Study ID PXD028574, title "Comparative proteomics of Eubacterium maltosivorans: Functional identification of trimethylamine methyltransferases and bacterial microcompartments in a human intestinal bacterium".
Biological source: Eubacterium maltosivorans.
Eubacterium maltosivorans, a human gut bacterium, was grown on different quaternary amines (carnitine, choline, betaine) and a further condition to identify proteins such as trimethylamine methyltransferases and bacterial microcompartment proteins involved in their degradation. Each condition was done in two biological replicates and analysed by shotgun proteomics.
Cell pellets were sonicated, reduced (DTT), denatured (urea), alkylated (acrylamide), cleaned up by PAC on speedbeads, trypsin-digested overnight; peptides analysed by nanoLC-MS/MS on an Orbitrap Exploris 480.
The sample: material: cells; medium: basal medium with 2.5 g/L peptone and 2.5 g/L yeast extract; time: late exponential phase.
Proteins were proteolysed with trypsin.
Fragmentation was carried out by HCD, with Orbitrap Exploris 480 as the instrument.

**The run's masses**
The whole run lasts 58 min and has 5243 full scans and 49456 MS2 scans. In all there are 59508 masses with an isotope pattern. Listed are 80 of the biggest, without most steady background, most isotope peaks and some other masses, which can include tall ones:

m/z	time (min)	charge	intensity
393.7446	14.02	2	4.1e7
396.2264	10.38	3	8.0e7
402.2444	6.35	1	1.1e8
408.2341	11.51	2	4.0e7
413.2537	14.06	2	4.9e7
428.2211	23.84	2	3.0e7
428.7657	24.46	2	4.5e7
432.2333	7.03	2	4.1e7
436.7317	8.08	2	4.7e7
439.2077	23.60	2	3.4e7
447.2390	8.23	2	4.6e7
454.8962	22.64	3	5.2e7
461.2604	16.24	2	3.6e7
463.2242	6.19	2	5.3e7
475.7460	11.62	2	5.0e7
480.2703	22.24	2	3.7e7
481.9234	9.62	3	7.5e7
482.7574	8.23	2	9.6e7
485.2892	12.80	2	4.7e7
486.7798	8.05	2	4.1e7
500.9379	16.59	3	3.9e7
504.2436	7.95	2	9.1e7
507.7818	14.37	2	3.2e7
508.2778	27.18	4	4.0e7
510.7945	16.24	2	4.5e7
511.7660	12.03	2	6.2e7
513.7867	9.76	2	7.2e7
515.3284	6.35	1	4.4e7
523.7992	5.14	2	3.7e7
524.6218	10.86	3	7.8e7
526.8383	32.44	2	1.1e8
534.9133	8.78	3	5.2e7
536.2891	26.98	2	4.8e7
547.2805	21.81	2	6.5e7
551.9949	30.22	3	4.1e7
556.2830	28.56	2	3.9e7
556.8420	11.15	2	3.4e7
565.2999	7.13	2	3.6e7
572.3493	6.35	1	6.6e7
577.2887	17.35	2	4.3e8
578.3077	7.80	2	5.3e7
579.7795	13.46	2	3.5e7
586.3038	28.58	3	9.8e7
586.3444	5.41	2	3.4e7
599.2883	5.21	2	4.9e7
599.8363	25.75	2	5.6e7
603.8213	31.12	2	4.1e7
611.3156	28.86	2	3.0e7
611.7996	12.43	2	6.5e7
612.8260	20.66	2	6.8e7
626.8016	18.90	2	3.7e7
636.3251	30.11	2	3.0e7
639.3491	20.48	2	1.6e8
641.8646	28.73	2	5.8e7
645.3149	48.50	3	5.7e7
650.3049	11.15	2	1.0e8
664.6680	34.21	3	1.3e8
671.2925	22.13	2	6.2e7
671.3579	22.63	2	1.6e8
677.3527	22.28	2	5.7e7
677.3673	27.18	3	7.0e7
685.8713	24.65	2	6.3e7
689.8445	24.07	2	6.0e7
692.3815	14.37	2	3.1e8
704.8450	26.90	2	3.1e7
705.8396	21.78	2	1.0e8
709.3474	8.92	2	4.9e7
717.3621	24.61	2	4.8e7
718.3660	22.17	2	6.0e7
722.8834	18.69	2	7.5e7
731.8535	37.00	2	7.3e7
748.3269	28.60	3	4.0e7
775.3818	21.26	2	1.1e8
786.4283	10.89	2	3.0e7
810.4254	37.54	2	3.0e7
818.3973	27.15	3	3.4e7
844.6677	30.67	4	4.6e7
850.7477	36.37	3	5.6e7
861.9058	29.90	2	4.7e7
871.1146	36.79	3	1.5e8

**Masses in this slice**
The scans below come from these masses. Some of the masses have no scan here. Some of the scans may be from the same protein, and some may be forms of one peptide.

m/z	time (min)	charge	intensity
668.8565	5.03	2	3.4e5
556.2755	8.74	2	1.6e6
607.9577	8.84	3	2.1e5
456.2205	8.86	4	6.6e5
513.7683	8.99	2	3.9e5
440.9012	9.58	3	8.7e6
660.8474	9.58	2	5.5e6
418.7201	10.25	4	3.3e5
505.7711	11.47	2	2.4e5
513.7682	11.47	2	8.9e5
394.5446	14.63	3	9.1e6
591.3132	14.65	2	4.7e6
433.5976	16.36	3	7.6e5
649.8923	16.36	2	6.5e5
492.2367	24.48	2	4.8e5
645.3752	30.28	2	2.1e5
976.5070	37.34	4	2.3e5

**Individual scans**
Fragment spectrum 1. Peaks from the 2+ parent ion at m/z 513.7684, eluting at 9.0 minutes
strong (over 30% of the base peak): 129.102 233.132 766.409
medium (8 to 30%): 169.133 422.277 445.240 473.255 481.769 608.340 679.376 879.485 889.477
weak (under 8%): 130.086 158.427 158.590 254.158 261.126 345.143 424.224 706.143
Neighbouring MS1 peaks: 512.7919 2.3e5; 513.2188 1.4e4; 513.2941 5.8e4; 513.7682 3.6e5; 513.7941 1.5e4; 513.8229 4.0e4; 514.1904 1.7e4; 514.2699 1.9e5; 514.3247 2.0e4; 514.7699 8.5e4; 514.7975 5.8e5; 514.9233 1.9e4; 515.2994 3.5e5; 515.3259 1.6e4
Assignments: 422.277 is y3+ +FKK, 608.340 is y5+ +GE, 679.376 is y6+ +A, 766.409 is y7+ +S, 879.485 is y8+ +I, 261.126 is b2+ +M[+15.9949]I, 129.102 is y1-H2O+, 130.086 is y1-NH3+, 233.132 is a2+, 481.769 is parent-CH4SO++, 345.143 is internal SAGE
Assignment: M[+15.9949]ISAGEFKK
Chance of being right: 99%
Other candidates: none
From: Elongation factor P (efp, A0A4P9CCF5)

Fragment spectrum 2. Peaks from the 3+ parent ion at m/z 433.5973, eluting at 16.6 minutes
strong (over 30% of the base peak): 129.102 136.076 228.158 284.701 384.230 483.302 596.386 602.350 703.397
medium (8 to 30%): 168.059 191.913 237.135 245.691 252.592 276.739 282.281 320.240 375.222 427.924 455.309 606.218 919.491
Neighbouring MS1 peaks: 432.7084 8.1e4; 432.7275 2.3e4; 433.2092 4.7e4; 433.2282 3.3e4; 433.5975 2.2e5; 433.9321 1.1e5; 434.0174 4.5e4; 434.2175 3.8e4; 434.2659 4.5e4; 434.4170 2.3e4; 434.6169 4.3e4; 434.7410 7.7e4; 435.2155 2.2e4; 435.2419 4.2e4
Assignments: 375.222 is y3+ +VEK, 602.350 is y6+ +GAV, 703.397 is y7+ +T, 384.230 is b3+ +IRN, 483.302 is b4+ +V, 596.386 is b5+ +L, 129.102 is y1-H2O+, 455.309 is a4+, 427.924 is parent-NH3+++
Assignment: IRNVLTGAVVEK
Chance of being right: 90%
Other candidates: none
From: Elongation factor P (efp, A0A4P9CCF5)

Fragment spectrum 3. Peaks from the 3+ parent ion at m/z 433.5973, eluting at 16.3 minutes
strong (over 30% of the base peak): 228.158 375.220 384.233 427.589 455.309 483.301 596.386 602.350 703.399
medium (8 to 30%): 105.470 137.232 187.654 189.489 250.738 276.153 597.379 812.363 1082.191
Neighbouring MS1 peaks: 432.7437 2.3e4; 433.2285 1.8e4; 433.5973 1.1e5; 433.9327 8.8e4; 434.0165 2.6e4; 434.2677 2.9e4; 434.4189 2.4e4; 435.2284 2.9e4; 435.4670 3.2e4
The same precursor as scan 2 and at about the same time. The peaks in common include that scan's b3+, b4+, b5+, y3+, y6+ and y7+.
Assignments: 276.153 is y2+ +EK, 375.220 is y3+ +V, 602.350 is y6+ +GAV, 703.399 is y7+ +T, 384.233 is b3+ +IRN, 483.301 is b4+ +V, 596.386 is b5+ +L, 455.309 is a4+, 427.589 is parent-H2O+++
Assignment: IRNVLTGAVVEK
Chance of being right: 99%
Other candidates: none
From: Elongation factor P (efp, A0A4P9CCF5)

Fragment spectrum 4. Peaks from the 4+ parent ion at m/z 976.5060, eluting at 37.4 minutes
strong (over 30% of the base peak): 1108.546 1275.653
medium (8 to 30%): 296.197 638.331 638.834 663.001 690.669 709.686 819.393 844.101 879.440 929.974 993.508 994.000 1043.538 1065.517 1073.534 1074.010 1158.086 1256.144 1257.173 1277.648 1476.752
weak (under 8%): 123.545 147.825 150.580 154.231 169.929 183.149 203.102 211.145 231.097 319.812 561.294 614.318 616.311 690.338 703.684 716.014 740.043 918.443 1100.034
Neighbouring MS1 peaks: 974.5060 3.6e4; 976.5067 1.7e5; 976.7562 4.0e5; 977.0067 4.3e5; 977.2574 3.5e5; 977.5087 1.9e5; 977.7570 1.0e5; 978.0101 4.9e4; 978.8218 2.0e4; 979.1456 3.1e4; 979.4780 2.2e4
Assignments: 561.294 is y5+, 690.338 is y6+ +E, 819.393 is y7+ +E, 918.443 is y8+ +V, 1065.517 is y9+ +F, 1275.653 is y11+ +PL, 638.331 is y11++, 231.097 is b2+ +TE, 994.000 is b20++, 663.001 is b20+++, 1108.546 is b23++ +TGA, 1158.086 is b24++ +V, 1100.034 is b23-NH3++, 1256.144 is b26-H2O++, 203.102 is a2+, 183.149 is internal PL-CO, 211.145 is internal PL, 638.834 is y11++ isotope
Assignment: TEPGFKGDTATGANKPATLETGAVITVPLFVEEGDTIR
Chance of being right: 90%
Other candidates: none
From: Elongation factor P (efp, A0A4P9CCF5)

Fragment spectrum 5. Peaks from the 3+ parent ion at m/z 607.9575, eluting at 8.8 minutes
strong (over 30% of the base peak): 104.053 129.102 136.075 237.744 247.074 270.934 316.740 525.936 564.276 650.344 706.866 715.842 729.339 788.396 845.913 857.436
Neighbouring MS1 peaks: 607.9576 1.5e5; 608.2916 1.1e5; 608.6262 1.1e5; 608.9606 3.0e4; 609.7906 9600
Assignments: 729.339 is y6+, 857.436 is y7+ +K, 706.866 is y12++, 788.396 is y13++ +Y, 525.936 is y13+++, 845.913 is y14++ +D, 564.276 is y14+++, 247.074 is b2+ +MD, 715.842 is b12++, 129.102 is y1-H2O+, 104.053 is imm. M, 136.075 is imm. Y
Assignment: MDYNKEALKAHEAC[+71.0371]K
Chance of being right: 35%
Other candidates: none
From: NAD-dependent malic enzyme (CPZ25_001580, A0A4P9C439), if the peptide is right

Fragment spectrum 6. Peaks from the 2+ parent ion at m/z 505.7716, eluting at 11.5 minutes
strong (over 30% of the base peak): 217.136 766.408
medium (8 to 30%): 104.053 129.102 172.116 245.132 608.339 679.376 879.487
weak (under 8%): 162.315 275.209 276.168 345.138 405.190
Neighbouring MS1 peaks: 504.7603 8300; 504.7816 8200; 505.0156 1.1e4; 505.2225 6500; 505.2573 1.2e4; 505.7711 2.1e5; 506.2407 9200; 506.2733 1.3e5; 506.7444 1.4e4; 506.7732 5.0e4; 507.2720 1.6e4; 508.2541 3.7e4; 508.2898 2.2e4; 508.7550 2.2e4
Against scan 1, this peptide measures about 15.99 Da lighter. Shared peaks include scan 1's y5+, y6+, y7+ and y8+. Shifted by that mass: scan 1's b2+ to 245.132.
Assignments: 275.209 is y2+ +KK, 608.339 is y5+ +GEF, 679.376 is y6+ +A, 766.408 is y7+ +S, 879.487 is y8+ +I, 245.132 is b2+ +MI, 129.102 is y1-H2O+, 217.136 is a2+, 276.168 is internal FK, 345.138 is internal SAGE, 104.053 is imm. M
Assignment: MISAGEFKK
Chance of being right: 99%
Other candidates: none
From: Elongation factor P (efp, A0A4P9CCF5)

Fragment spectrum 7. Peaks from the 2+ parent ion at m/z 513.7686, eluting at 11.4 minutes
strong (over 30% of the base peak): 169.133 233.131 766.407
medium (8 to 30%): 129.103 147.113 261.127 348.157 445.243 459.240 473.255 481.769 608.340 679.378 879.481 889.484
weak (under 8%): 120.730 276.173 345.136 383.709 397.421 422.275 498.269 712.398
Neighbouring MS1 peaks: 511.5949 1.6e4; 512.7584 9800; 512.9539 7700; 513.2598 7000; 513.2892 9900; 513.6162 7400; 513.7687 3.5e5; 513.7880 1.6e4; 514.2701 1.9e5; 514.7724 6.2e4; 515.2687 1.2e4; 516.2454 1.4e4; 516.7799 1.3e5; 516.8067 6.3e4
Same precursor as scan 1, but 2 min later. Recurring here: that scan's b2+, y3+, y5+, y6+, y7+ and y8+.
Assignments: 147.113 is y1+ +K, 422.275 is y3+ +FK, 608.340 is y5+ +GE, 679.378 is y6+ +A, 766.407 is y7+ +S, 383.709 is y7++, 879.481 is y8+ +I, 261.127 is b2+ +M[+15.9949]I, 348.157 is b3+ +S, 129.103 is y1-H2O+, 233.131 is a2+, 481.769 is parent-CH4SO++, 276.173 is internal FK
Assignment: M[+15.9949]ISAGEFKK
Chance of being right: 99%
Other candidates: none
From: Elongation factor P (efp, A0A4P9CCF5)

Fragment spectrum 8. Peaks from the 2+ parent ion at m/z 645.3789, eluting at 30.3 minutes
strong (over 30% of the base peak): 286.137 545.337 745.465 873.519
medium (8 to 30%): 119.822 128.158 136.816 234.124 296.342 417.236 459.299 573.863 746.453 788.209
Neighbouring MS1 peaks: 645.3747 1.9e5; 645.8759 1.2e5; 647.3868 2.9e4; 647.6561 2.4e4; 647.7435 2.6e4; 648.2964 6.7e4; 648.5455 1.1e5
Assignments: 545.337 is y5+, 745.465 is y7+ +TV, 873.519 is y8+ +Q, 417.236 is b4+, 286.137 is b3-H2O+
Assignment: TTTLQTVSGLLR
Chance of being right: 90%
Other candidates: none
From: ABC transporter ATP-binding protein (CPZ25_019060, A0A4V1GMH7)

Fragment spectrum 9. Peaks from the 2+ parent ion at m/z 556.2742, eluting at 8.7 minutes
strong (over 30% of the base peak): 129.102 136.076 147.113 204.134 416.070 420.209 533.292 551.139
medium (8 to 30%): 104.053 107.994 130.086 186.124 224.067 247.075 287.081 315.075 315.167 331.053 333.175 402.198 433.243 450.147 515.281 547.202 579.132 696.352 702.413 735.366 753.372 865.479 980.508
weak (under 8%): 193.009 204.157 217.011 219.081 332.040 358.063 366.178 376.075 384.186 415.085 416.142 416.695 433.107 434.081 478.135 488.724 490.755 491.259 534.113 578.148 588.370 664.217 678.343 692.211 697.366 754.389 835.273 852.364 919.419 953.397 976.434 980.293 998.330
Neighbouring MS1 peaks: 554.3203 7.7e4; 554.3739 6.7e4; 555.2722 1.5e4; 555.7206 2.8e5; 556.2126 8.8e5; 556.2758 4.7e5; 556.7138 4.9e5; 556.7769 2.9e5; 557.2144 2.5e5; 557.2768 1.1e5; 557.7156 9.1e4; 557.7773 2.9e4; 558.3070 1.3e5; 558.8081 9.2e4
Assignments: 147.113 is y1+ +K, 588.370 is y5+, 702.413 is y6+ +N, 865.479 is y7+ +Y, 433.243 is y7++, 980.508 is y8+ +D, 490.755 is y8++, 247.075 is b2+ +MD, 852.364 is b7+, 129.102 is y1-H2O+, 130.086 is y1-NH3+, 219.081 is a2+, 104.053 is imm. M, 136.076 is imm. Y, 491.259 is y8++ isotope
Assignment: MDYNKEALK
Chance of being right: 99%
Other candidates: none
From: NAD-dependent malic enzyme (CPZ25_001580, A0A4P9C439)

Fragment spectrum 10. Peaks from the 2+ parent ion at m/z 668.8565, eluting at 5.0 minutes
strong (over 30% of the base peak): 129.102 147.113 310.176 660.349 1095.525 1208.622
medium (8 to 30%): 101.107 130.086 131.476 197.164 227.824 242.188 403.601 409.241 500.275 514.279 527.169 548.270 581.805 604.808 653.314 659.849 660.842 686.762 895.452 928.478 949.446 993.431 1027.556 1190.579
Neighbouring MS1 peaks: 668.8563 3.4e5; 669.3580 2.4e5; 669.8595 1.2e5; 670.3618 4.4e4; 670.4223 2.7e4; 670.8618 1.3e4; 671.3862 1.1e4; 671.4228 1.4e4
Assignments: 147.113 is y1+ +K, 310.176 is y2+ +Y, 409.241 is y3+ +V, 653.314 is y5+ +ED, 895.452 is y7+ +NK, 1095.525 is y9+ +AE, 548.270 is y9++, 1208.622 is y10+ +I, 604.808 is y10++, 242.188 is b2+ +KI, 928.478 is b8+, 1027.556 is b9+ +V, 514.279 is b9++, 129.102 is y1-H2O+, 130.086 is y1-NH3+, 101.107 is a1+, 659.849 is parent-H2O++, 660.349 is parent-NH3++
Assignment: KIAENKEDVYK
Chance of being right: 99%
Other candidates: none
From: NAD-dependent malic enzyme (CPZ25_001580, A0A4P9C439)

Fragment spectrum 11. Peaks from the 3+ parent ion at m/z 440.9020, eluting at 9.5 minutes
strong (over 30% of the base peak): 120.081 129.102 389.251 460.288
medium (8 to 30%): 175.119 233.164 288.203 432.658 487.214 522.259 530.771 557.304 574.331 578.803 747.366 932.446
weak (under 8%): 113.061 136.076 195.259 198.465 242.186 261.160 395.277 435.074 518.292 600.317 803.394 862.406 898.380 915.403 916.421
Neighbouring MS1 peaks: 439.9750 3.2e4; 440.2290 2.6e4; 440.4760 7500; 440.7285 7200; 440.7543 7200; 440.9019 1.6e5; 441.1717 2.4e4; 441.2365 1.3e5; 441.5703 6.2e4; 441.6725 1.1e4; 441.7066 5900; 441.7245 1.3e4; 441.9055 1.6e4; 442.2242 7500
Assignments: 175.119 is y1+ +R, 288.203 is y2+ +I, 460.288 is y4+ +AT, 574.331 is y5+ +N, 803.394 is y7+ +ND, 530.771 is y9++ +KE, 261.160 is b2+ +FL, 389.251 is b3+ +K, 518.292 is b4+ +E, 747.366 is b6+ +ND, 932.446 is b8+ +NA, 557.304 is y5-NH3+, 522.259 is y9-NH3++, 578.803 is y10-NH3++, 233.164 is a2+, 242.186 is internal LK, 487.214 is internal KEND, 120.081 is imm. F
Assignment: FLKENDNATIR
Chance of being right: 99%
Other candidates: none
From: Elongation factor P (efp, A0A4P9CCF5)

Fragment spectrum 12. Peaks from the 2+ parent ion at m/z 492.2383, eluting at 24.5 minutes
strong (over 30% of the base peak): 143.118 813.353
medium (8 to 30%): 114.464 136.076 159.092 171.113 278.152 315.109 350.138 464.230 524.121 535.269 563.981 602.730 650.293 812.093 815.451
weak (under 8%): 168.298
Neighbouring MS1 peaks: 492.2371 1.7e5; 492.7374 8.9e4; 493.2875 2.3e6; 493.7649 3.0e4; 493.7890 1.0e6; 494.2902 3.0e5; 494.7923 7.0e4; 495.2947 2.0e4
Assignments: 278.152 is y2+ +MK, 464.230 is y3+ +W, 535.269 is y4+ +A, 650.293 is y5+ +D, 813.353 is y6+ +Y, 171.113 is b2+ +AV, 143.118 is a2+, 136.076 is imm. Y, 159.092 is imm. W
Assignment: AVYDAWMK
Chance of being right: 99%
Other candidates: none
From: NAD-dependent malic enzyme (CPZ25_001580, A0A4P9C439)

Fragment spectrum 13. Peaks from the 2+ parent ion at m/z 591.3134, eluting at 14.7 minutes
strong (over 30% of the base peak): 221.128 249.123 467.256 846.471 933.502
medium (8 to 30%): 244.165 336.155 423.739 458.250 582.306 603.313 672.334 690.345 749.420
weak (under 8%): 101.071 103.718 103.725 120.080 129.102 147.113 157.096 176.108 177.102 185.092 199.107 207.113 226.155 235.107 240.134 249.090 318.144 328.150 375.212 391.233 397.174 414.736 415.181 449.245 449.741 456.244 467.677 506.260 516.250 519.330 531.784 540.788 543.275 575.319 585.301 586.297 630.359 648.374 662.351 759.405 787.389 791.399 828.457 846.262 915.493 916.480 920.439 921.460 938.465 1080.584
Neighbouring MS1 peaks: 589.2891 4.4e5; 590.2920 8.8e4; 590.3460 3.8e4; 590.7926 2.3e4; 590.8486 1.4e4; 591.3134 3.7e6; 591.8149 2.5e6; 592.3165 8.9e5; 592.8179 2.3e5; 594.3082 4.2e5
Assignments: 147.113 is y1+ +K, 244.165 is y2+ +P, 391.233 is y3+ +F, 519.330 is y4+ +K, 648.374 is y5+ +E, 749.420 is y6+ +T, 375.212 is y6++, 846.471 is y7+ +P, 423.739 is y7++, 933.502 is y8+ +S, 467.256 is y8++, 1080.584 is y9+ +F, 540.788 is y9++, 249.123 is b2+ +TF, 336.155 is b3+ +S, 791.399 is b7+, 938.465 is b8+ +F, 129.102 is y1-H2O+, 226.155 is y2-H2O+, 630.359 is y5-H2O+, 828.457 is y7-H2O+, 414.736 is y7-H2O++, 915.493 is y8-H2O+, 916.480 is y8-NH3+, 458.250 is y8-H2O++, 531.784 is y9-H2O++, 318.144 is b3-H2O+, 516.250 is b5-H2O+, 920.439 is b8-H2O+, 221.128 is a2+, 582.306 is parent-H2O++, 157.096 is internal SP-CO, 185.092 is internal SP, 199.107 is internal PT, 207.113 is internal FS-CO, 235.107 is internal FS, 328.150 is internal PTE, 415.181 is internal SPTE, 456.244 is internal PTEK, 506.260 is internal TEKF, 603.313 is internal PTEKF, 120.080 is imm. F
Assignment: TFSPTEKFPK
Chance of being right: 99%
Other candidates: none
From: Elongation factor P (efp, A0A4P9CCF5)

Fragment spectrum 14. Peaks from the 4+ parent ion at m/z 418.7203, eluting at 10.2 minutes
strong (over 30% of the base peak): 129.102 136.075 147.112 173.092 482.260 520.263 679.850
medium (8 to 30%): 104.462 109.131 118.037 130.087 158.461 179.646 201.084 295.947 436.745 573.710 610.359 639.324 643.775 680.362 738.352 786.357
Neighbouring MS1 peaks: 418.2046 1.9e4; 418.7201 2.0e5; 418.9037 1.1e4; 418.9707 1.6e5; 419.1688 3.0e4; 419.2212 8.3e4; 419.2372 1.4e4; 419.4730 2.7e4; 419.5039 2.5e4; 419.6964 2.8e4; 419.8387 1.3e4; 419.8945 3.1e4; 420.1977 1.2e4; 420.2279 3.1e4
Assignments: 147.112 is y1+ +K, 482.260 is y4+ +YTA, 610.359 is y5+ +K, 436.745 is y7++ +VY, 679.850 is y11++, 520.263 is y13+++ +AE, 129.102 is y1-H2O+, 130.087 is y1-NH3+, 173.092 is internal TA, 136.075 is imm. Y
Assignment: IAENKEDVYKYTAK
Chance of being right: 90%
Other candidates: none
From: NAD-dependent malic enzyme (CPZ25_001580, A0A4P9C439)

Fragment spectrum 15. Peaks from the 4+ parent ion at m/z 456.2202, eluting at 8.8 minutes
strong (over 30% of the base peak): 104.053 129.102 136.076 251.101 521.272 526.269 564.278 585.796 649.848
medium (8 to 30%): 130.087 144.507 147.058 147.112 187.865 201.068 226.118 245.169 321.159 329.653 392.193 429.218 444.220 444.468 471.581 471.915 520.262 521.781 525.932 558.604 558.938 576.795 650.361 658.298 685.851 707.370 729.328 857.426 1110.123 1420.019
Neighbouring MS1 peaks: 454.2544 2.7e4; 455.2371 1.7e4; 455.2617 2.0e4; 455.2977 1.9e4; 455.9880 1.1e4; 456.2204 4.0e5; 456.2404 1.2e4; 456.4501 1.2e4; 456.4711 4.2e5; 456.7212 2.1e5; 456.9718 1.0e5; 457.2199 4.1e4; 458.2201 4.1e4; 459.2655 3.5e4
Assignments: 147.112 is y1+ +K, 321.159 is y2+ +C[+71.0371], 392.193 is y3+ +A, 658.298 is y5+ +HE, 329.653 is y5++, 729.328 is y6+ +A, 857.426 is y7+ +K, 429.218 is y7++, 521.272 is y9++ +AL, 585.796 is y10++ +E, 649.848 is y11++ +K, 471.581 is y12+++ +N, 525.932 is y13+++ +Y, 564.278 is y14+++ +D, 129.102 is y1-H2O+, 130.087 is y1-NH3+, 576.795 is y10-H2O++, 104.053 is imm. M, 136.076 is imm. Y, 471.915 is y12+++ isotope
Assignment: MDYNKEALKAHEAC[+71.0371]K
Chance of being right: 90%
Other candidates: none
From: NAD-dependent malic enzyme (CPZ25_001580, A0A4P9C439)

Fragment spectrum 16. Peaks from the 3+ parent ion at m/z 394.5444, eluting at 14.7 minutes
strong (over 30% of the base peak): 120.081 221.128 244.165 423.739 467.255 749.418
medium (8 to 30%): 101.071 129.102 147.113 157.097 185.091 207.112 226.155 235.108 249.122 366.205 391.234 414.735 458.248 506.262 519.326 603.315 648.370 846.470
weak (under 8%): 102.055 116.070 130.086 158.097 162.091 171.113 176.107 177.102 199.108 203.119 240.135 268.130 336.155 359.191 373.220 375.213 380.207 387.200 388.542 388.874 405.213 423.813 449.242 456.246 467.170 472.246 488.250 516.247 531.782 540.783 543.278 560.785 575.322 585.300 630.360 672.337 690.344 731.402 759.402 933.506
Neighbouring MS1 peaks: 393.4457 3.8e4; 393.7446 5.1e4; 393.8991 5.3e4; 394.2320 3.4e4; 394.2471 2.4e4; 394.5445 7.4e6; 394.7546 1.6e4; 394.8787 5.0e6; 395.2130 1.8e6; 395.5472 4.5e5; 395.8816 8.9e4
Same neutral mass as scan 13, in a different charge state and at about the same time. Shared peaks include that scan's y4+, y5+, y6+, y6++, y7+, y7++, y8+ and y8++.
Assignments: 147.113 is y1+ +K, 244.165 is y2+ +P, 391.234 is y3+ +F, 519.326 is y4+ +K, 648.370 is y5+ +E, 749.418 is y6+ +T, 375.213 is y6++, 846.470 is y7+ +P, 423.739 is y7++, 933.506 is y8+ +S, 467.255 is y8++, 249.122 is b2+ +TF, 336.155 is b3+ +S, 129.102 is y1-H2O+, 130.086 is y1-NH3+, 226.155 is y2-H2O+, 373.220 is y3-H2O+, 630.360 is y5-H2O+, 731.402 is y6-H2O+, 366.205 is y6-H2O++, 414.735 is y7-H2O++, 458.248 is y8-H2O++, 531.782 is y9-H2O++, 516.247 is b5-H2O+, 221.128 is a2+, 388.542 is parent-H2O+++, 157.097 is internal SP-CO, 171.113 is internal PT-CO, 185.091 is internal SP, 199.108 is internal PT, 207.112 is internal FS-CO, 235.108 is internal FS, 359.191 is internal TEK, 387.200 is internal EKF-H2O, 405.213 is internal EKF, 456.246 is internal PTEK, 506.262 is internal TEKF, 603.315 is internal PTEKF, 102.055 is imm. E, 120.081 is imm. F, 388.874 is parent-H2O+++ isotope
Assignment: TFSPTEKFPK
Chance of being right: 99%
Other candidates: none
From: Elongation factor P (efp, A0A4P9CCF5)

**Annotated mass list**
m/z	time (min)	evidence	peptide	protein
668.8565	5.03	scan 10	KIAENKEDVYK	NAD-dependent malic enzyme (A0A4P9C439)
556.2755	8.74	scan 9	MDYNKEALK	NAD-dependent malic enzyme (A0A4P9C439)
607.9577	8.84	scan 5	MDYNKEALKAHEAC[+71.0371]K (only a guess)	NAD-dependent malic enzyme (A0A4P9C439), if the peptide is right
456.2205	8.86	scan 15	MDYNKEALKAHEAC[+71.0371]K	NAD-dependent malic enzyme (A0A4P9C439)
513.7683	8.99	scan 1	M[+15.9949]ISAGEFKK	efp
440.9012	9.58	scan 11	FLKENDNATIR	efp
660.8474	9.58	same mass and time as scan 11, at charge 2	FLKENDNATIR	efp
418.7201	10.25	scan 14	IAENKEDVYKYTAK	NAD-dependent malic enzyme (A0A4P9C439)
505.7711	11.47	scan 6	MISAGEFKK	efp
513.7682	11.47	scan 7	M[+15.9949]ISAGEFKK	efp
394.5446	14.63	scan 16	TFSPTEKFPK	efp
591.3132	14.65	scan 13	TFSPTEKFPK	efp
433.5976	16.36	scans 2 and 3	IRNVLTGAVVEK	efp
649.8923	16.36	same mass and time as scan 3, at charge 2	IRNVLTGAVVEK	efp
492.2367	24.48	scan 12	AVYDAWMK	NAD-dependent malic enzyme (A0A4P9C439)
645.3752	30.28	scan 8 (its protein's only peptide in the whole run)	TTTLQTVSGLLR	ABC transporter ATP-binding protein (A0A4V1GMH7) (rests on one peptide)
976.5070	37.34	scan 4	TEPGFKGDTATGANKPATLETGAVITVPLFVEEGDTIR	efp

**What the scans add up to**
- Scans 1, 2, 3, 4, 6, 7, 11, 13 and 16: 5 peptides of Elongation factor P (efp, A0A4P9CCF5). These scans cover residues 1-9, 41-62, 104-114 and 136-173 of its 185 residues.
- Scans 9, 10, 12, 14 and 15: 5 peptides of NAD-dependent malic enzyme (CPZ25_001580, A0A4P9C439). These scans cover residues 1-15, 46-60 and 377-384 of its 387 residues. Scan 5 may belong here too.